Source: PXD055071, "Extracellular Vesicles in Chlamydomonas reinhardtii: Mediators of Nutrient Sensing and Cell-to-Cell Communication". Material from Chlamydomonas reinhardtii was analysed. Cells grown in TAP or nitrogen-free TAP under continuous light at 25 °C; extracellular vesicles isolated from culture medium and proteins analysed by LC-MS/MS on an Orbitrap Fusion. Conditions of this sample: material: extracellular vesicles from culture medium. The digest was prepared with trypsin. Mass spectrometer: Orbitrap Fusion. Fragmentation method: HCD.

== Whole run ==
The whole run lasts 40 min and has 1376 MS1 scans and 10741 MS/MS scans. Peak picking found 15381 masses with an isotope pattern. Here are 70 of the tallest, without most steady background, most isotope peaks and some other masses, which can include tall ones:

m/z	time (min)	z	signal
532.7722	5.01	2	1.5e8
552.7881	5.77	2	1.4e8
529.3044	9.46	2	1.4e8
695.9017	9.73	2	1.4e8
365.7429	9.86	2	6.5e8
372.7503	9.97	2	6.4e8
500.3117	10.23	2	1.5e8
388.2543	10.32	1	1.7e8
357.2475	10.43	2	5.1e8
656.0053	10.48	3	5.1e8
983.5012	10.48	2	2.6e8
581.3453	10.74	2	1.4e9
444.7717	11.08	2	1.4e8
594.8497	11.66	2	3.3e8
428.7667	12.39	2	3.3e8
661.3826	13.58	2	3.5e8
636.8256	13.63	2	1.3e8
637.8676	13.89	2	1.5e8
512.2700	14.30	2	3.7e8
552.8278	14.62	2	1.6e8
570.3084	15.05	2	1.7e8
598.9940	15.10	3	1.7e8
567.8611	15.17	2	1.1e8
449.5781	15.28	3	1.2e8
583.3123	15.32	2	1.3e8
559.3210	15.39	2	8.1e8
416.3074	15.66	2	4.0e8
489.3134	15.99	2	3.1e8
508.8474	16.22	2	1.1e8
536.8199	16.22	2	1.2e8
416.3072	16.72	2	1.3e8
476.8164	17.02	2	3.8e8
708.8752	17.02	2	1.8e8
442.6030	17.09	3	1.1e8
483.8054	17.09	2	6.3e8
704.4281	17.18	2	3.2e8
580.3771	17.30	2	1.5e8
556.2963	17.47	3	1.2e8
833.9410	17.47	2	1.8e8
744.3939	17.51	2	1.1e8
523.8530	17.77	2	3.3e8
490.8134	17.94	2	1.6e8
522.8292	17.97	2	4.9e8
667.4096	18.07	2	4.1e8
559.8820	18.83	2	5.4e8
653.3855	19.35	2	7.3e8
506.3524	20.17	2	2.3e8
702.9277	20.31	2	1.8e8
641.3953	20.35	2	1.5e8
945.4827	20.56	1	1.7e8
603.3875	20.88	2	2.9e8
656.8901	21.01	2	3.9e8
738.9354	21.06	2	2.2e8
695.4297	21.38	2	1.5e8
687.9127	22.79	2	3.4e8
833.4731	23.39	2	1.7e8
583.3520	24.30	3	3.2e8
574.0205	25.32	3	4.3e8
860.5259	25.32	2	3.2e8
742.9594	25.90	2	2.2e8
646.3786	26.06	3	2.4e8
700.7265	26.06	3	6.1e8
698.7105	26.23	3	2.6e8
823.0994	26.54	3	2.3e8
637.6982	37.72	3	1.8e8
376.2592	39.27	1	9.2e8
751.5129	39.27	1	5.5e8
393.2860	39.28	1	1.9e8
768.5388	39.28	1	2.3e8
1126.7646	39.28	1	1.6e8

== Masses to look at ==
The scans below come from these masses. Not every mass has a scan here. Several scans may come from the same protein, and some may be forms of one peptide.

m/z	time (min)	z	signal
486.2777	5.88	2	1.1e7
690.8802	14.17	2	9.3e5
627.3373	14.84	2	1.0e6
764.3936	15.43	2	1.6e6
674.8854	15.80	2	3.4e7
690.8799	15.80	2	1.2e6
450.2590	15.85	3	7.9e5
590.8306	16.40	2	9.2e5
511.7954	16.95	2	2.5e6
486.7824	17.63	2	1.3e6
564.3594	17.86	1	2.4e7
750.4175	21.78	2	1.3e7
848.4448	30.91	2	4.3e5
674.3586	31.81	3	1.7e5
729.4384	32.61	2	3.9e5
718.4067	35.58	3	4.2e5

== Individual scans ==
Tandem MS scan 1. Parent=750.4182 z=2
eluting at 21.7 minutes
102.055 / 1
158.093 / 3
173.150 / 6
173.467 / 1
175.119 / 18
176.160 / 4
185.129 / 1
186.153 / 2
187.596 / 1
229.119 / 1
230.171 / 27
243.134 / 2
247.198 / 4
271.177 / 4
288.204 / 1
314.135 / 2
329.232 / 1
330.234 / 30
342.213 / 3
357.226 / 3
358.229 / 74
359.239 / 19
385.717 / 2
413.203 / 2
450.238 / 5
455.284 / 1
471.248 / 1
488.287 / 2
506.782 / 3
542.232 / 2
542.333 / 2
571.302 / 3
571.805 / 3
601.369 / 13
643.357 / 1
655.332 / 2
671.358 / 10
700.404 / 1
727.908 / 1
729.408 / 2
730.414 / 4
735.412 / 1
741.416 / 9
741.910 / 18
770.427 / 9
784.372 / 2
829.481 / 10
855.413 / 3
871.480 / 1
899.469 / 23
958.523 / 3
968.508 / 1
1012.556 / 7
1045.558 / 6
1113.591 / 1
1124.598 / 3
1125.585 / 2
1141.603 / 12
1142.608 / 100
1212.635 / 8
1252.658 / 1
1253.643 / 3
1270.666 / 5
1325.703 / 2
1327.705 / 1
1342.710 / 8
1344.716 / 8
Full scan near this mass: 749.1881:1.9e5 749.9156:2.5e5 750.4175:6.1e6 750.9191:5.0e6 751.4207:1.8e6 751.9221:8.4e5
Best match: (+229.16)-QPSEVELEALR - high
From: NAD(P)H dehydrogenase (quinone) (CHLRE_10g456000v5, A8I0H0)
Matched peaks:
175.119  y1 +R
288.204  y2 +L
359.239  y3 +A
488.287  y4 +E
601.369  y5 +L
730.414  y6 +E
829.481  y7 +V
958.523  y8 +E
1045.558  y9 +S
1142.608  y10 +P
571.805  y10(2+)
358.229  b1 +(+229.16)-Q
455.284  b2 +P
671.358  b4 +SE
770.427  b5 +V
899.469  b6 +E
1012.556  b7 +L
1141.603  b8 +E
1212.635  b9 +A
158.093  y1-NH3
271.177  y2-NH3
342.213  y3-NH3
1124.598  y10-H2O
1125.585  y10-NH3
330.234  a1
871.480  a6
741.416  p-H2O(2+)
741.910  p-NH3(2+)
185.129  internal AL
229.119  internal EV
243.134  internal EL
314.135  internal PSE
413.203  internal PSEV
471.248  internal EVEL
655.332  internal PSEVEL
102.055  immonium E
230.171  intact tag

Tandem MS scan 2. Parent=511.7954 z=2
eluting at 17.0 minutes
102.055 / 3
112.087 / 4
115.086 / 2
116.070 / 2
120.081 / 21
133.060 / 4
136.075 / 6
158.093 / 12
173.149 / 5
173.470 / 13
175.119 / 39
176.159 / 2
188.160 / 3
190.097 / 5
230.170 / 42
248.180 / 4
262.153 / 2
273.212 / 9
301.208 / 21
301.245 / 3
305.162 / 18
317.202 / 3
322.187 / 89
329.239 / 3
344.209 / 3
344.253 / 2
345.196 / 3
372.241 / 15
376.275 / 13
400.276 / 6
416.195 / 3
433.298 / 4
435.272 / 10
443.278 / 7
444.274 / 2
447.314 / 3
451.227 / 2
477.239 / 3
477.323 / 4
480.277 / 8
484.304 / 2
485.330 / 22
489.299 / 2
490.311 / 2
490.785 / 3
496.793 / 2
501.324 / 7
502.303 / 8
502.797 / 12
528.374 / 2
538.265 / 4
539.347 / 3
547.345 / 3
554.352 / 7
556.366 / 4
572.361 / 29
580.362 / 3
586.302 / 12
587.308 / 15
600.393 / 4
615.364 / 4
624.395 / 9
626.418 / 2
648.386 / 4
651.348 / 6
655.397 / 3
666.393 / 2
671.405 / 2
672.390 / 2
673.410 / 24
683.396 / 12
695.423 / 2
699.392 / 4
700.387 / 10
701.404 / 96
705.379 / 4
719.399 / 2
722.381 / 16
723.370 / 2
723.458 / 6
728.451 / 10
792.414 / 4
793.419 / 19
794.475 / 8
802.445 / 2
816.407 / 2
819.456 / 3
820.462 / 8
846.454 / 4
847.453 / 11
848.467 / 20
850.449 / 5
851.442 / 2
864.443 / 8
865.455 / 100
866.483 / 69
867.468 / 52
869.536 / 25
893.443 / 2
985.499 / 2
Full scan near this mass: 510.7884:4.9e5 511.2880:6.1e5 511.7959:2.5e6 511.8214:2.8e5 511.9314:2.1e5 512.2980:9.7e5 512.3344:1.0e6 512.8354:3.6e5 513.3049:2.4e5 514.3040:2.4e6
Best match: (+229.16)-AALSEFR - high
From: S1 motif domain-containing protein (CHLRE_10g428750v5, A0A2K3D9Q2)
Matched peaks:
175.119  y1 +R
322.187  y2 +F
451.227  y3 +E
538.265  y4 +S
651.348  y5 +L
722.381  y6 +A
301.208  b1 +(+229.16)-A
372.241  b2 +A
485.330  b3 +L
572.361  b4 +S
701.404  b5 +E
848.467  b6 +F
158.093  y1-NH3
305.162  y2-NH3
554.352  b4-H2O
683.396  b5-H2O
273.212  a1
344.253  a2
673.410  a5
502.797  p-H2O(2+)
102.055  immonium E
112.087  immonium R-NH3
120.081  immonium F
230.170  intact tag

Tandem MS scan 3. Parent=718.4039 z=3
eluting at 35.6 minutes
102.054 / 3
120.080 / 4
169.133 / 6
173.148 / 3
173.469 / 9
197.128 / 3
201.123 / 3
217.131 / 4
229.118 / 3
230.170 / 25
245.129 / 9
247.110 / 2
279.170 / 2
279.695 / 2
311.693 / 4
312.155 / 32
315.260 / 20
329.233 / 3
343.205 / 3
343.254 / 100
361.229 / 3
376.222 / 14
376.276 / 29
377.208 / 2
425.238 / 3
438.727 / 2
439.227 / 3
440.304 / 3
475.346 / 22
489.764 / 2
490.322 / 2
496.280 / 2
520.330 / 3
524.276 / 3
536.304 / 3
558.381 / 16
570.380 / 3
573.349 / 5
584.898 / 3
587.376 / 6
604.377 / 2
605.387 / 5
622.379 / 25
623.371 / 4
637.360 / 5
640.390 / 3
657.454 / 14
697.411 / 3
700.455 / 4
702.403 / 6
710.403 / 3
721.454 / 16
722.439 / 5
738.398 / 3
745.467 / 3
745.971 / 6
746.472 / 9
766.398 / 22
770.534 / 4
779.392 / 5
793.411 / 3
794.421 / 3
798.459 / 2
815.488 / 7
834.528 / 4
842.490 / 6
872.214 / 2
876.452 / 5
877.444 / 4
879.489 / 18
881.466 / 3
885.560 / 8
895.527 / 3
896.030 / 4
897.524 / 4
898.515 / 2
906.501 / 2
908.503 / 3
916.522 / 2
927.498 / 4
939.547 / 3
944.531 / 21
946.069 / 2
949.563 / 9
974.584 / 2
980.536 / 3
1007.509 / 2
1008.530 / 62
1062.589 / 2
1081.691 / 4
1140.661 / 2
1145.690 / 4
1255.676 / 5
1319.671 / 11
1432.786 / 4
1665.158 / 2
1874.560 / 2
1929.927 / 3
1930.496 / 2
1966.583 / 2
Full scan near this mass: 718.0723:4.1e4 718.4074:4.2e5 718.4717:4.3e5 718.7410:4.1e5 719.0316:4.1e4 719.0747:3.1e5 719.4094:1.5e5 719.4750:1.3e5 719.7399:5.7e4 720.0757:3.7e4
Best match: (+229.16)-M(+15.99)FLELEPVDIVM(+15.99)VK(+229.16) - high
From: RRM domain-containing protein (CHLRE_17g741850v5, A8JE98)
Matched peaks:
376.276  y1 +K(+229.16)
475.346  y2 +V
622.379  y3 +M(+15.99)
311.693  y3(2+)
721.454  y4 +V
361.229  y4(2+)
834.528  y5 +I
949.563  y6 +D
1145.690  y8 +PV
573.349  y8(2+)
377.208  b1 +(+229.16)-M(+15.99)
524.276  b2 +F
637.360  b3 +L
766.398  b4 +E
879.489  b5 +L
1008.530  b6 +E
1319.671  b9 +PVD
1432.786  b10 +I
558.381  y3-CH4SO
279.695  y3-CH4SO(2+)
657.454  y4-CH4SO
770.534  y5-CH4SO
885.560  y6-CH4SO
1081.691  y8-CH4SO
702.403  b4-CH4SO
815.488  b5-CH4SO
944.531  b6-CH4SO
1140.661  b8-CH4SO
1255.676  b9-CH4SO
496.280  a2
980.536  a6
312.155  internal PVD
425.238  internal PVDI
102.054  immonium E
120.080  immonium F
230.170  intact tag
Probably mixed in: (+229.16)-VMFEGILLK(+229.16)PAMVTPGADC(+57.02)K(+229.16) (4+, m/z 716.91): y2 536.304, y5 779.392, b5 793.411, y6 876.452, b6 906.501

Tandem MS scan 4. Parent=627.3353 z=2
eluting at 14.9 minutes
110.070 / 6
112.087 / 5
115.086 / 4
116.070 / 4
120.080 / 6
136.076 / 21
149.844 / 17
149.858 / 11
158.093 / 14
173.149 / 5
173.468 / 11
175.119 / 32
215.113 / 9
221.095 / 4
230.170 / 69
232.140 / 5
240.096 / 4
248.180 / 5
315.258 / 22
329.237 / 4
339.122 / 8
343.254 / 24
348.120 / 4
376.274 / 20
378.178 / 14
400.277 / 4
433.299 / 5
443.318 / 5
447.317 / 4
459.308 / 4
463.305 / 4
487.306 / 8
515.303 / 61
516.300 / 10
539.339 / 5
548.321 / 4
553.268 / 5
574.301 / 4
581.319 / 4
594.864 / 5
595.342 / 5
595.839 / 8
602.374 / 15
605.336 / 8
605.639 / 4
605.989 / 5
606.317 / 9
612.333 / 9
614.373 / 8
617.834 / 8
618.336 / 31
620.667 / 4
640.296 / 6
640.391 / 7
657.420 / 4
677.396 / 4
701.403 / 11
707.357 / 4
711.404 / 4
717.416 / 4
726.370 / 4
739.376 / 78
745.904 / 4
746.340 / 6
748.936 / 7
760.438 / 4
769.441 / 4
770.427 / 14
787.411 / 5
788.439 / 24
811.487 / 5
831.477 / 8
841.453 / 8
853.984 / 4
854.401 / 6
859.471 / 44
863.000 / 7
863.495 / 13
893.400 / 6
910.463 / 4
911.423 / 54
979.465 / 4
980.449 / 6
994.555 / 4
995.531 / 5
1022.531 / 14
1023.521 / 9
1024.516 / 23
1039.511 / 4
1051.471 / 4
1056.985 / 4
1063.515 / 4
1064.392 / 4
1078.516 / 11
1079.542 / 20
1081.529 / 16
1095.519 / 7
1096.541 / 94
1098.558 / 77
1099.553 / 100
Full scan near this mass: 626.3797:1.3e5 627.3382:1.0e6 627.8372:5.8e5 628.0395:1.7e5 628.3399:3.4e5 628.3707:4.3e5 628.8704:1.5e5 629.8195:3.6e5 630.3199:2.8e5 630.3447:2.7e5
Best match: (+229.16)-IGDVSSAYGR - fairly high
From: Uncharacterized protein (CHLRE_07g319300v5, A0A2K3DIY0)
Matched peaks:
175.119  y1 +R
232.140  y2 +G
553.268  y5 +SAY
640.296  y6 +S
739.376  y7 +V
854.401  y8 +D
911.423  y9 +G
343.254  b1 +(+229.16)-I
400.277  b2 +G
515.303  b3 +D
614.373  b4 +V
701.403  b5 +S
788.439  b6 +S
859.471  b7 +A
1022.531  b8 +Y
1079.542  b9 +G
158.093  y1-NH3
215.113  y2-NH3
378.178  y3-NH3
893.400  y9-H2O
770.427  b6-H2O
841.453  b7-H2O
315.258  a1
487.306  a3
760.438  a6
831.477  a7
618.336  p-H2O(2+)
112.087  immonium R-NH3
136.076  immonium Y
230.170  intact tag

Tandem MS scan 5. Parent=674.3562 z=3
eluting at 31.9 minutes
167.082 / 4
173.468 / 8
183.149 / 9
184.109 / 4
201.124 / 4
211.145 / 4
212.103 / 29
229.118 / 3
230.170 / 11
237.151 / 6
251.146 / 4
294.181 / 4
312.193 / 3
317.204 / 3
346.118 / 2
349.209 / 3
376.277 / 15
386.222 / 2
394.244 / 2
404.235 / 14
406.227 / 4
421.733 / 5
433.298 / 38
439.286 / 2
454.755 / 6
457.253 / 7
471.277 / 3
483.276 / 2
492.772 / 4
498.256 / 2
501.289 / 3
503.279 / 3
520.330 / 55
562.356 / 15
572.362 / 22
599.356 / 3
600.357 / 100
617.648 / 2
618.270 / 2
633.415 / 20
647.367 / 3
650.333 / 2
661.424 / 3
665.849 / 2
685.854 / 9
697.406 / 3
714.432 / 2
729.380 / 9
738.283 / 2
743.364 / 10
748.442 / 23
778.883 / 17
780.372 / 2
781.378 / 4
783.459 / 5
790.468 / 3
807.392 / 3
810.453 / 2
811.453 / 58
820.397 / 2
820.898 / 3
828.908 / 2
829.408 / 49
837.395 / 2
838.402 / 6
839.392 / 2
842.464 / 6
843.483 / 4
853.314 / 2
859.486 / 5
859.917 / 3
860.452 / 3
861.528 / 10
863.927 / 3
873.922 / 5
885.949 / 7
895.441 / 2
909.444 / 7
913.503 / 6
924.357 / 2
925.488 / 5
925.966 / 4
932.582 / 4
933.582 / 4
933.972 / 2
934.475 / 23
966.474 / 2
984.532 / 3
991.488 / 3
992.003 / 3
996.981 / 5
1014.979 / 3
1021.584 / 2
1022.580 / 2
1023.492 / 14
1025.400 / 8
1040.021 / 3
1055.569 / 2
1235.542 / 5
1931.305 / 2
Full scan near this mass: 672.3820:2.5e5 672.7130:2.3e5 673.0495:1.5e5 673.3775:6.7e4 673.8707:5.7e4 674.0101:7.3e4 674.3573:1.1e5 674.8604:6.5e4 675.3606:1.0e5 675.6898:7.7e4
Best match: (+229.16)-EAAGAAAAAASC(+57.02)GVEAGK(+229.16) isolated at M+1 - medium
From: RRM domain-containing protein (CHLRE_02g101950v5, A0A2K3E2C0), if the peptide is right
Matched peaks:
376.277  y1 +K(+229.16)
433.298  y2 +G
501.289  b3 +(+229.16)-EAA
842.464  b8
913.503  b9 +A
984.532  b10 +A
714.432  y5-H2O
483.276  b3-H2O
230.170  intact tag

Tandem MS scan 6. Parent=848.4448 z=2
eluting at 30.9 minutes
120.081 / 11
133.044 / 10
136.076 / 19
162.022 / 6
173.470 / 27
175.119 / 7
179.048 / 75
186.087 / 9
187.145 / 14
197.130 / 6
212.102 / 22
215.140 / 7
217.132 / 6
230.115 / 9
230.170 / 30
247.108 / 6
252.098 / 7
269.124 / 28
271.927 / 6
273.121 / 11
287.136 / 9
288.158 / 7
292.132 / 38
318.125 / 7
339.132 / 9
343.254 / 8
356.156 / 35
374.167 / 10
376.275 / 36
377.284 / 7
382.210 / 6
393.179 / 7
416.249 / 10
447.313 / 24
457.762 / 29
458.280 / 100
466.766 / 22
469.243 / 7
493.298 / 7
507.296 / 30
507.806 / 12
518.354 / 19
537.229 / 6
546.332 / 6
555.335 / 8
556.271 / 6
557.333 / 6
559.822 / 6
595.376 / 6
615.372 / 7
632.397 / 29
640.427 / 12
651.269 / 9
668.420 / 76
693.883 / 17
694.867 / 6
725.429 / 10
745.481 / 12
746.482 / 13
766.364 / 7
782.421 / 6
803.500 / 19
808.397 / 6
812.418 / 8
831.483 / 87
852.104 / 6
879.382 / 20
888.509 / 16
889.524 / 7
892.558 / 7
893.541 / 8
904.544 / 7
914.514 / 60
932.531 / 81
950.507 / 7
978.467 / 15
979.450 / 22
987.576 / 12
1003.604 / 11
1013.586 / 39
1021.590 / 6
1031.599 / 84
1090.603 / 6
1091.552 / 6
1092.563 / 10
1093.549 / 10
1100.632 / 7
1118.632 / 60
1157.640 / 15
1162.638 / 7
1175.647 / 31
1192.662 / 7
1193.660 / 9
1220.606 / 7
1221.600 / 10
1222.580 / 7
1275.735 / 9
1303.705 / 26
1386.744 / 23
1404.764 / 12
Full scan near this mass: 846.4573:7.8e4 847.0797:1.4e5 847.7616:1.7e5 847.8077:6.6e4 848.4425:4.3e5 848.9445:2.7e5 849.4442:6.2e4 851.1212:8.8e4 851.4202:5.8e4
Best match: (+229.16)-LDPLYTVSGQTIC(+57.02) - high
From: Pherophorin domain-containing protein (CHLRE_17g710300v5, A0A2K3CPL3)
Matched peaks:
179.048  y1 +C(+57.02)
292.132  y2 +I
393.179  y3 +T
343.254  b1 +(+229.16)-L
458.280  b2 +D
555.335  b3 +P
668.420  b4 +L
831.483  b5 +Y
932.531  b6 +T
1031.599  b7 +V
1118.632  b8 +S
1175.647  b9 +G
1303.705  b10 +Q
1404.764  b11 +T
1220.606  y11-H2O
1221.600  y11-NH3
914.514  b6-H2O
1013.586  b7-H2O
1100.632  b8-H2O
1157.640  b9-H2O
1386.744  b11-H2O
640.427  a4
1003.604  a7
186.087  internal GQ
187.145  internal TI-CO
197.130  internal TI-H2O
212.102  internal QT-H2O
215.140  internal TI
230.115  internal QT
269.124  internal GQT-H2O
273.121  internal SGQ
287.136  internal GQT
288.158  internal TVS
374.167  internal SGQT
133.044  immonium C(cam)
136.076  immonium Y
230.170  intact tag

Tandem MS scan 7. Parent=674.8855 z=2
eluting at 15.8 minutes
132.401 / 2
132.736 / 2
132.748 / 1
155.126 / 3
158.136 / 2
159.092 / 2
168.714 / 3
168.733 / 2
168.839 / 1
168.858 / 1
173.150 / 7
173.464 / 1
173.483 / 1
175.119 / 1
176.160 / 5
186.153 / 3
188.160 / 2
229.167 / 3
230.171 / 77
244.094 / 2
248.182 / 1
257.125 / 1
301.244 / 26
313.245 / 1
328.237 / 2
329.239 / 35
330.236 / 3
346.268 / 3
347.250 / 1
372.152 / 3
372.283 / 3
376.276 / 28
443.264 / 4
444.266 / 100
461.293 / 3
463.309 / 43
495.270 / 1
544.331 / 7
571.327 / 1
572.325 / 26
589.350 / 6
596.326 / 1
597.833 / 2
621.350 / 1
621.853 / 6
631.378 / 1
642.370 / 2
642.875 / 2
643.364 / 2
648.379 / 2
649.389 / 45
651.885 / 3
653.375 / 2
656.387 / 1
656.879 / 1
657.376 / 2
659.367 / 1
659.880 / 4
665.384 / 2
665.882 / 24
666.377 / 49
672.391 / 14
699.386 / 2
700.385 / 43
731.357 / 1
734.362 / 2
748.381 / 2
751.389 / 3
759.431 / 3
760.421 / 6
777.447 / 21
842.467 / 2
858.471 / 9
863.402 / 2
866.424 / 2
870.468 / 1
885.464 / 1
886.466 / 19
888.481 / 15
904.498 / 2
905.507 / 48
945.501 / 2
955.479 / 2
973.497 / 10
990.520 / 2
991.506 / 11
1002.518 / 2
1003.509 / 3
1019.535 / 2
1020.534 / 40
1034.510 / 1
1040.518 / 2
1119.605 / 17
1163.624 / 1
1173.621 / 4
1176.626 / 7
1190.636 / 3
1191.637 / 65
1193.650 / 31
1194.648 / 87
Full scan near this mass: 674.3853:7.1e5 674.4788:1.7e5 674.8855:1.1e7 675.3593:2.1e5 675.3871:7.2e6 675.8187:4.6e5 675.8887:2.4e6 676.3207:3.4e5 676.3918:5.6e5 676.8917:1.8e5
Best match: (+229.16)-VDQQWSK(+229.16) - high
From: Pherophorin domain-containing protein (CHLRE_17g710300v5, A0A2K3CPL3)
Matched peaks:
376.276  y1 +K(+229.16)
463.309  y2 +S
649.389  y3 +W
777.447  y4 +Q
905.507  y5 +Q
1020.534  y6 +D
329.239  b1 +(+229.16)-V
444.266  b2 +D
572.325  b3 +Q
700.385  b4 +Q
886.466  b5 +W
973.497  b6 +S
631.378  y3-H2O
759.431  y4-H2O
760.421  y4-NH3
888.481  y5-NH3
1002.518  y6-H2O
1003.509  y6-NH3
955.479  b6-H2O
301.244  a1
544.331  a3
672.391  a4
858.471  a5
945.501  a6
665.882  p-H2O(2+)
666.377  p-NH3(2+)
244.094  internal DQ
257.125  internal QQ
372.152  internal DQQ
159.092  immonium W
230.171  intact tag

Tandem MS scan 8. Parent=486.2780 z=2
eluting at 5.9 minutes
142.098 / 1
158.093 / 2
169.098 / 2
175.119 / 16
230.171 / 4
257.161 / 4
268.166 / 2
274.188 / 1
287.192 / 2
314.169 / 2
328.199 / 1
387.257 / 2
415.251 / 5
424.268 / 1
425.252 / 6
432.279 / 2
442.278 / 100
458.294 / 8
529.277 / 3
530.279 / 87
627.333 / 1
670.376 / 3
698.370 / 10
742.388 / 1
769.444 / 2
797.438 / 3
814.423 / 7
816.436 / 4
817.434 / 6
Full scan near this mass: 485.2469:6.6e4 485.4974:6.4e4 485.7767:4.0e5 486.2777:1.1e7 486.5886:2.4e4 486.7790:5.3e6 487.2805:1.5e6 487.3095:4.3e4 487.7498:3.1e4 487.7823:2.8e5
Best match: (+229.16)-GQDPAVR - high
From: Uncharacterized protein (CHLRE_16g685700v5, A8ISB6)
Matched peaks:
175.119  y1 +R
274.188  y2 +V
442.278  y4 +PA
287.192  b1 +(+229.16)-G
415.251  b2 +Q
530.279  b3 +D
627.333  b4 +P
698.370  b5 +A
797.438  b6 +V
158.093  y1-NH3
257.161  y2-NH3
328.199  y3-NH3
424.268  y4-H2O
425.252  y4-NH3
387.257  a2
670.376  a5
769.444  a6
169.098  internal PA
268.166  internal PAV
230.171  intact tag

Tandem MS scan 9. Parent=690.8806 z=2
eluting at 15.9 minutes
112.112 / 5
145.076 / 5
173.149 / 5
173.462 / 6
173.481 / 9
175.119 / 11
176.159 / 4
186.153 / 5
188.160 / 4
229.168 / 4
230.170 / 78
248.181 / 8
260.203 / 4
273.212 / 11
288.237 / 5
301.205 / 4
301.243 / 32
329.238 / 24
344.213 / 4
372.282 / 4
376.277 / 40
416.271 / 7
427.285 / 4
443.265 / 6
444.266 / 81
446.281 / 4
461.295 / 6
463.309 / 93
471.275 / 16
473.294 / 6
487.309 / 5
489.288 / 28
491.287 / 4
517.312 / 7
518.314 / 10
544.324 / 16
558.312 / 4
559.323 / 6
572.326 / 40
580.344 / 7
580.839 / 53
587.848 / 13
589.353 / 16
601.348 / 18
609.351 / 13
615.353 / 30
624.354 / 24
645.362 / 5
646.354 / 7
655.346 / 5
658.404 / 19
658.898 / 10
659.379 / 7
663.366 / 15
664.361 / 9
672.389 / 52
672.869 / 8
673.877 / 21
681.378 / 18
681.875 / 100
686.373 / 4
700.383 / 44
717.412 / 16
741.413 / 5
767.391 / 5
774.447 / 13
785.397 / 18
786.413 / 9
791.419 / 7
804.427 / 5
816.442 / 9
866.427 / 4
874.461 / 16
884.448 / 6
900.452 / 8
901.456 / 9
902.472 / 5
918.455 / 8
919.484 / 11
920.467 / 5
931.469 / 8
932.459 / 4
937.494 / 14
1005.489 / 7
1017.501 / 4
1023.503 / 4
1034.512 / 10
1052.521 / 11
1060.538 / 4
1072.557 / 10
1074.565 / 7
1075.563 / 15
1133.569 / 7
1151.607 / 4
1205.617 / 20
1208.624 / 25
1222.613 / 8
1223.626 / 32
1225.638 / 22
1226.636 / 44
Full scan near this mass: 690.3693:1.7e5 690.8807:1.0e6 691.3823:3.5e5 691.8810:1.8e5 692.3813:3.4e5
Relative to scan 7, the neutral mass is about 31.99 Da heavier. The peaks in common include scan 7's b1, b2, b3, b4, y1 and y2. Shifted by that mass: that scan's b5 to 918.455, b6 to 1005.489, y3 to 681.378, y5 to 937.494, y6 to 1052.521.
Best match: (+229.16)-VDQQW(+31.99)SK(+229.16) - fairly high
From: Pherophorin domain-containing protein (CHLRE_17g710300v5, A0A2K3CPL3)
Matched peaks:
376.277  y1 +K(+229.16)
463.309  y2 +S
681.378  y3 +W(+31.99)
937.494  y5 +QQ
1052.521  y6 +D
329.238  b1 +(+229.16)-V
444.266  b2 +D
572.326  b3 +Q
700.383  b4 +Q
918.455  b5 +W(+31.99)
1005.489  b6 +S
446.281  y2-NH3
663.366  y3-H2O
791.419  y4-H2O
919.484  y5-H2O
920.467  y5-NH3
1034.512  y6-H2O
900.452  b5-H2O
301.243  a1
416.271  a2
544.324  a3
672.389  a4
681.875  p-H2O(2+)
230.170  intact tag
901.456  b5-H2O isotope

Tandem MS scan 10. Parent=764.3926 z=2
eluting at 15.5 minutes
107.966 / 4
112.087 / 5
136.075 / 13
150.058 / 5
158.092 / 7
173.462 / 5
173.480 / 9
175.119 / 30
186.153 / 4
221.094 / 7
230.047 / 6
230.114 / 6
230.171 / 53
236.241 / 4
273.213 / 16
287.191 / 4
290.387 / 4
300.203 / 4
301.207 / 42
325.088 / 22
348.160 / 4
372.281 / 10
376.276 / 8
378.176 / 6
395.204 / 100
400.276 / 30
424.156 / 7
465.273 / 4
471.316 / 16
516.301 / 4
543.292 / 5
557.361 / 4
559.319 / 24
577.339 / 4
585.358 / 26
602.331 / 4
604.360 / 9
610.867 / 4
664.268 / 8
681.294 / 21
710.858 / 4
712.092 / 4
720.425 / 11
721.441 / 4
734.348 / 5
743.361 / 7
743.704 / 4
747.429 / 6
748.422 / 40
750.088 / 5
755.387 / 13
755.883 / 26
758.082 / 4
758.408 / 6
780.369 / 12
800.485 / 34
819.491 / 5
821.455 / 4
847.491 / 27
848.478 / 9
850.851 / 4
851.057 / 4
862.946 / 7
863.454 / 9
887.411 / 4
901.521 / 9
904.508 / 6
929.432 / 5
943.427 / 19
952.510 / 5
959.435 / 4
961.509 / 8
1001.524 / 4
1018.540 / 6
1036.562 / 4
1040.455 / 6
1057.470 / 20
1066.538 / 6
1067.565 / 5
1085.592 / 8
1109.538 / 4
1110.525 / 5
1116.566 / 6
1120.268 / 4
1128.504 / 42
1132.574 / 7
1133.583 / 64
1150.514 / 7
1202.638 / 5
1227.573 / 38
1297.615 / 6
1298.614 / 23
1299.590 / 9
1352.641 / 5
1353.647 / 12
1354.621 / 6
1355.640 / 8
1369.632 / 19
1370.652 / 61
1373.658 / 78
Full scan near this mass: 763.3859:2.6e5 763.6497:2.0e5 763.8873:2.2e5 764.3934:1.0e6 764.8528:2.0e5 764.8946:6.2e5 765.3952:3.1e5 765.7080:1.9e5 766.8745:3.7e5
Best match: (+229.16)-AVANYVGGGDYGR - high
From: RRM domain-containing protein (CHLRE_17g741850v5, A8JE98)
Matched peaks:
175.119  y1 +R
395.204  y3 +YG
681.294  y7
780.369  y8 +V
943.427  y9 +Y
1057.470  y10 +N
1128.504  y11 +A
1227.573  y12 +V
301.207  b1 +(+229.16)-A
400.276  b2 +V
471.316  b3 +A
585.358  b4 +N
748.422  b5 +Y
847.491  b6 +V
904.508  b7 +G
1018.540  b9 +GG
1133.583  b10 +D
1353.647  b12 +YG
158.092  y1-NH3
378.176  y3-NH3
664.268  y7-NH3
1040.455  y10-NH3
1001.524  b9-NH3
1116.566  b10-NH3
273.213  a1
372.281  a2
557.361  a4
720.425  a5
819.491  a6
755.387  p-H2O(2+)
755.883  p-NH3(2+)
221.094  internal YG
112.087  immonium R-NH3
136.075  immonium Y
230.171  intact tag

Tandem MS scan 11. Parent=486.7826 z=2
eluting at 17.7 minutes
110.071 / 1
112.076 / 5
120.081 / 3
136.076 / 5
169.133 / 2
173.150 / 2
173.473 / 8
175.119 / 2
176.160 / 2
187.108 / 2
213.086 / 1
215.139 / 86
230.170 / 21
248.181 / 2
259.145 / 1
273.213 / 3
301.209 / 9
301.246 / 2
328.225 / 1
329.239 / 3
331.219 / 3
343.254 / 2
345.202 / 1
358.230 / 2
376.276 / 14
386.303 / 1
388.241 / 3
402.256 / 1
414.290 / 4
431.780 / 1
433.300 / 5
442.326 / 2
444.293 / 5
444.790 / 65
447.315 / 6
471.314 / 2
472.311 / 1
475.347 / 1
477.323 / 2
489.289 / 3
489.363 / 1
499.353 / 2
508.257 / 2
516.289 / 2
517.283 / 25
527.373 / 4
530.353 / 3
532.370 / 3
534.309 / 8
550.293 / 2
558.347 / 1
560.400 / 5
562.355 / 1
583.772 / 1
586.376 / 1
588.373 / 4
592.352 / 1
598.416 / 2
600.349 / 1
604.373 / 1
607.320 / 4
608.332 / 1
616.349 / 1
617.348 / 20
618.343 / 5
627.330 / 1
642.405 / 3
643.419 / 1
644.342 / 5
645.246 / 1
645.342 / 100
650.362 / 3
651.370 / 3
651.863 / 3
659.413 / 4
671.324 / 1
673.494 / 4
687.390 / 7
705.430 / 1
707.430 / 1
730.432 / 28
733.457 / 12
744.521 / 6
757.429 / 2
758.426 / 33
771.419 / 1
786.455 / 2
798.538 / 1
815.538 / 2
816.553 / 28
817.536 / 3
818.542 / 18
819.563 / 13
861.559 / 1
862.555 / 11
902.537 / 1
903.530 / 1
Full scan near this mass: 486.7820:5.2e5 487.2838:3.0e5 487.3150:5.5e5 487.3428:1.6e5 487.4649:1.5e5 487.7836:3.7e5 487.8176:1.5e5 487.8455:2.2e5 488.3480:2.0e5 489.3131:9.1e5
Best match: (+229.16)-TGEQIPV - medium
From: RRM domain-containing protein (CHLRE_17g741850v5, A8JE98), if the peptide is right
Matched peaks:
215.139  y2 +PV
328.225  y3 +I
331.219  b1 +(+229.16)-T
388.241  b2 +G
517.283  b3 +E
645.342  b4 +Q
758.426  b5 +I
627.330  b4-H2O
489.289  a3
617.348  a4
730.432  a5
230.170  intact tag

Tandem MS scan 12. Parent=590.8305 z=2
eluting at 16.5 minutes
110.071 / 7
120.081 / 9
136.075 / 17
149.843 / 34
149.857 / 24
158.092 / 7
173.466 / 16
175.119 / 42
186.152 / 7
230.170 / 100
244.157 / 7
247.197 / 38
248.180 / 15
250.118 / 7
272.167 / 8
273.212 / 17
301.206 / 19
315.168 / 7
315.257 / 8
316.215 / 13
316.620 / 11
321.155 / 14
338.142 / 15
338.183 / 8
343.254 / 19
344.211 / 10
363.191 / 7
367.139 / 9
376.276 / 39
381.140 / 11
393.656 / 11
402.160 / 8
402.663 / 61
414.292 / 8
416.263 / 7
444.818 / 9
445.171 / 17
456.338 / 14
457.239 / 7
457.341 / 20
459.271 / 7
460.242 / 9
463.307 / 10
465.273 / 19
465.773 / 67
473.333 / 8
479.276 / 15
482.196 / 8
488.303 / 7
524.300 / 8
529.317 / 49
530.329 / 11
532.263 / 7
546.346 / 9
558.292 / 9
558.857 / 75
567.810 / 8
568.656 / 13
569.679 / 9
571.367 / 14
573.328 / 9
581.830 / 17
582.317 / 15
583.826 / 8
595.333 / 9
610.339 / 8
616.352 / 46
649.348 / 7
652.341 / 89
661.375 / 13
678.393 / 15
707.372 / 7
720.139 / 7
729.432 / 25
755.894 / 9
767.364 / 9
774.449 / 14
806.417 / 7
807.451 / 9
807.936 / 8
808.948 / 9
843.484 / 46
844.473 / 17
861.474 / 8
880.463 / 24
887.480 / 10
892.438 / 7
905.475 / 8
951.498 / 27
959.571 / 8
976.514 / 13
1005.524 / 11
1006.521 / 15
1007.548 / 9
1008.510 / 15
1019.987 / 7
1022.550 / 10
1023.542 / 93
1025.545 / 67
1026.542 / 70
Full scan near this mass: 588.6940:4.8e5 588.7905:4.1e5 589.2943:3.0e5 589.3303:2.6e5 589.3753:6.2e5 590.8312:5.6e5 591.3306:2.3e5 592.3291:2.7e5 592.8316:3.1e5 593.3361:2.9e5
Best match: (+229.16)-ALDSINYR - high
From: S1 motif domain-containing protein (CHLRE_10g428750v5, A0A2K3D9Q2)
Matched peaks:
175.119  y1 +R
338.183  y2 +Y
652.341  y5 +SIN
767.364  y6 +D
880.463  y7 +L
301.206  b1 +(+229.16)-A
414.292  b2 +L
529.317  b3 +D
616.352  b4 +S
729.432  b5 +I
843.484  b6 +N
1006.521  b7 +Y
158.092  y1-NH3
321.155  y2-NH3
273.212  a1
581.830  p-H2O(2+)
582.317  p-NH3(2+)
315.168  internal SIN
136.075  immonium Y
230.170  intact tag

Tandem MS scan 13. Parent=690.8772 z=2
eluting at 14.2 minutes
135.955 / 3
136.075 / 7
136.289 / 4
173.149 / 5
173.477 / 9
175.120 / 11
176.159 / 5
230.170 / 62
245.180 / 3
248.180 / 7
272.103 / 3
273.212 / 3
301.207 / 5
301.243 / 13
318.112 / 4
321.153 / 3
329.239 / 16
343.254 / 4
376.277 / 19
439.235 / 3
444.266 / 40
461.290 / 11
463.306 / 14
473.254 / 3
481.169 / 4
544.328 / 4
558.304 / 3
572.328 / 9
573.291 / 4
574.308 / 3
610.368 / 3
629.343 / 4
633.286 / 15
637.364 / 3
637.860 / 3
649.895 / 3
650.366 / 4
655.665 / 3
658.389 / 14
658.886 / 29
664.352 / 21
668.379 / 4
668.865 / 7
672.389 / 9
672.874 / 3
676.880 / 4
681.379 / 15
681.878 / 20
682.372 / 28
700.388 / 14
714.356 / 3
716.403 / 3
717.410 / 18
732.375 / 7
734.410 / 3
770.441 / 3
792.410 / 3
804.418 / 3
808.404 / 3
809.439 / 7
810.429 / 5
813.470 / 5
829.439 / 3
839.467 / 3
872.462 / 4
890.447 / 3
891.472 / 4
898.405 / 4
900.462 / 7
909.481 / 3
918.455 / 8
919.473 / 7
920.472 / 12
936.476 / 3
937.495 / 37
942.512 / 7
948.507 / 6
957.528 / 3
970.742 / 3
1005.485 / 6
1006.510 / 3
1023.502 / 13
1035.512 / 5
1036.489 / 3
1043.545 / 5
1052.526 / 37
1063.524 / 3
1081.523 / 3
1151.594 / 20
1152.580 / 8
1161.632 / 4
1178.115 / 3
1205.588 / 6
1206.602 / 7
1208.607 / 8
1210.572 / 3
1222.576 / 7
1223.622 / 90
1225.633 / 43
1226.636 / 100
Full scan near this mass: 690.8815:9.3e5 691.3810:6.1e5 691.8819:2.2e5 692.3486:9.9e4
Same precursor as scan 9, but 2 min earlier. The peaks in common include that scan's b4, b5, b6, y1, y2, y3, y5 and y6.
Best match: (+229.16)-VDQQW(+31.99)SK(+229.16) - fairly high
From: Pherophorin domain-containing protein (CHLRE_17g710300v5, A0A2K3CPL3)
Matched peaks:
376.277  y1 +K(+229.16)
463.306  y2 +S
681.379  y3 +W(+31.99)
809.439  y4 +Q
937.495  y5 +Q
1052.526  y6 +D
329.239  b1 +(+229.16)-V
444.266  b2 +D
572.328  b3 +Q
700.388  b4 +Q
918.455  b5 +W(+31.99)
1005.485  b6 +S
664.352  y3-NH3
792.410  y4-NH3
920.472  y5-NH3
301.243  a1
544.328  a3
672.389  a4
681.878  p-H2O(2+)
682.372  p-NH3(2+)
230.170  intact tag

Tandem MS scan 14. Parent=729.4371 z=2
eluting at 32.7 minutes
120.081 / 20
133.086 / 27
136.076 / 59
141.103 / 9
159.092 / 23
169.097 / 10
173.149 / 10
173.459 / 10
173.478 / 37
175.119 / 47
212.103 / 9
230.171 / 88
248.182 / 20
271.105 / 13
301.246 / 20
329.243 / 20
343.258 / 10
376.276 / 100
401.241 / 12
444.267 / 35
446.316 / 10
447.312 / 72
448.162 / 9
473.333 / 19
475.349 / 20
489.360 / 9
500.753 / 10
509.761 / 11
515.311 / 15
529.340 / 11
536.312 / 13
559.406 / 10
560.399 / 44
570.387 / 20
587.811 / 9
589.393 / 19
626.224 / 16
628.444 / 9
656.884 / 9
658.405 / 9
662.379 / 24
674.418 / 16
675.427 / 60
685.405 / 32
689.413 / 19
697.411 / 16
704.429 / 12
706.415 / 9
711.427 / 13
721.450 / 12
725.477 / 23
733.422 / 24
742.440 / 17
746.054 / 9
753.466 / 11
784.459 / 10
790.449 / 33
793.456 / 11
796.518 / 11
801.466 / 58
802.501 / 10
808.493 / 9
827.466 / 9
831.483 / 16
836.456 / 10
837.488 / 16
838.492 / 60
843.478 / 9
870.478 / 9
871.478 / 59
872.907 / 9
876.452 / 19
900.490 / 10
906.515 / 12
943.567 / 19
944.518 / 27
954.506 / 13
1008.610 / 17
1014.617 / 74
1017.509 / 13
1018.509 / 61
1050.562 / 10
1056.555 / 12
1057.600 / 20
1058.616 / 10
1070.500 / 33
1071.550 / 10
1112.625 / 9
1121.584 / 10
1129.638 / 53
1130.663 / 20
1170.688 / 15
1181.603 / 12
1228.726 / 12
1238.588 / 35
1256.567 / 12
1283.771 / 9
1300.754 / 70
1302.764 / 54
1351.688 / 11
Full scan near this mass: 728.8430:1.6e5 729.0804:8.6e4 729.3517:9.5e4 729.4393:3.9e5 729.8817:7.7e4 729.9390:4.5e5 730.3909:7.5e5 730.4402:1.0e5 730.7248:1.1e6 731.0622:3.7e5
Best match: (+229.16)-VDAFAGPGLLLR - high
From: S1 motif domain-containing protein (CHLRE_10g428750v5, A0A2K3D9Q2)
Matched peaks:
175.119  y1 +R
725.477  y7
796.518  y8 +A
943.567  y9 +F
1014.617  y10 +A
1129.638  y11 +D
329.243  b1 +(+229.16)-V
444.267  b2 +D
515.311  b3 +A
662.379  b4 +F
733.422  b5 +A
790.449  b6 +G
944.518  b8 +PG
1057.600  b9 +L
1170.688  b10 +L
1283.771  b11 +L
1112.625  y11-NH3
301.246  a1
212.103  internal GPG
120.081  immonium F
230.171  intact tag
Probably mixed in: (+229.16)-INLDGEM(+15.99)YGLYDLAK(+229.16) (3+, m/z 730.39): y3 560.399, b3 570.387, y4 675.427, b5 742.440, y5 838.492, b6 871.478, y7 1008.610, b10 1351.688

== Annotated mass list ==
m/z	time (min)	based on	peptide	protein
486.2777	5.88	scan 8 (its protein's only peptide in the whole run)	(+229.16)-GQDPAVR	Uncharacterized protein (A8ISB6) (rests on one peptide)
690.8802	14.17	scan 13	(+229.16)-VDQQW(+31.99)SK(+229.16)	Pherophorin domain-containing protein (A0A2K3CPL3)
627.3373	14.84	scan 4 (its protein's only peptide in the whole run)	(+229.16)-IGDVSSAYGR	Uncharacterized protein (A0A2K3DIY0) (rests on one peptide)
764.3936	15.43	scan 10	(+229.16)-AVANYVGGGDYGR	RRM domain-containing protein (A8JE98)
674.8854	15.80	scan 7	(+229.16)-VDQQWSK(+229.16)	Pherophorin domain-containing protein (A0A2K3CPL3)
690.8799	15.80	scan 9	(+229.16)-VDQQW(+31.99)SK(+229.16)	Pherophorin domain-containing protein (A0A2K3CPL3)
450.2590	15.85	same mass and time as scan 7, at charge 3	(+229.16)-VDQQWSK(+229.16)	Pherophorin domain-containing protein (A0A2K3CPL3)
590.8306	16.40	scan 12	(+229.16)-ALDSINYR	S1 motif domain-containing protein (A0A2K3D9Q2)
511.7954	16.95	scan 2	(+229.16)-AALSEFR	S1 motif domain-containing protein (A0A2K3D9Q2)
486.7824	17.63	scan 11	(+229.16)-TGEQIPV (uncertain)	RRM domain-containing protein (A8JE98), if the peptide is right
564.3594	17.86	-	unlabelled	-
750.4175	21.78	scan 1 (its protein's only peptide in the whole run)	(+229.16)-QPSEVELEALR	NAD(P)H dehydrogenase (quinone) (A8I0H0) (rests on one peptide)
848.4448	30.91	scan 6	(+229.16)-LDPLYTVSGQTIC(+57.02)	Pherophorin domain-containing protein (A0A2K3CPL3)
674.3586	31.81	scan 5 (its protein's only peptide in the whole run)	(+229.16)-EAAGAAAAAASC(+57.02)GVEAGK(+229.16) isolated at M+1 (uncertain)	RRM domain-containing protein (A0A2K3E2C0), if the peptide is right (rests on one peptide)
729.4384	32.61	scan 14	(+229.16)-VDAFAGPGLLLR	S1 motif domain-containing protein (A0A2K3D9Q2)
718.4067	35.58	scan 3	(+229.16)-M(+15.99)FLELEPVDIVM(+15.99)VK(+229.16)	RRM domain-containing protein (A8JE98)

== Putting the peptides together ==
- Scans 2, 12 and 14: 3 peptides of S1 motif domain-containing protein (CHLRE_10g428750v5, A0A2K3D9Q2). These scans cover residues 443-454, 1956-1963 and 2082-2088 of its 2183 residues.
- Scans 3 and 10: 2 peptides of RRM domain-containing protein (CHLRE_17g741850v5, A8JE98). These scans cover residues 46-59 and 107-119 of its 295 residues. Scan 11 may belong here too.
- Scans 6, 7, 9 and 13: 2 peptides of Pherophorin domain-containing protein (CHLRE_17g710300v5, A0A2K3CPL3). These scans cover residues 75-87 and 684-690 of its 763 residues.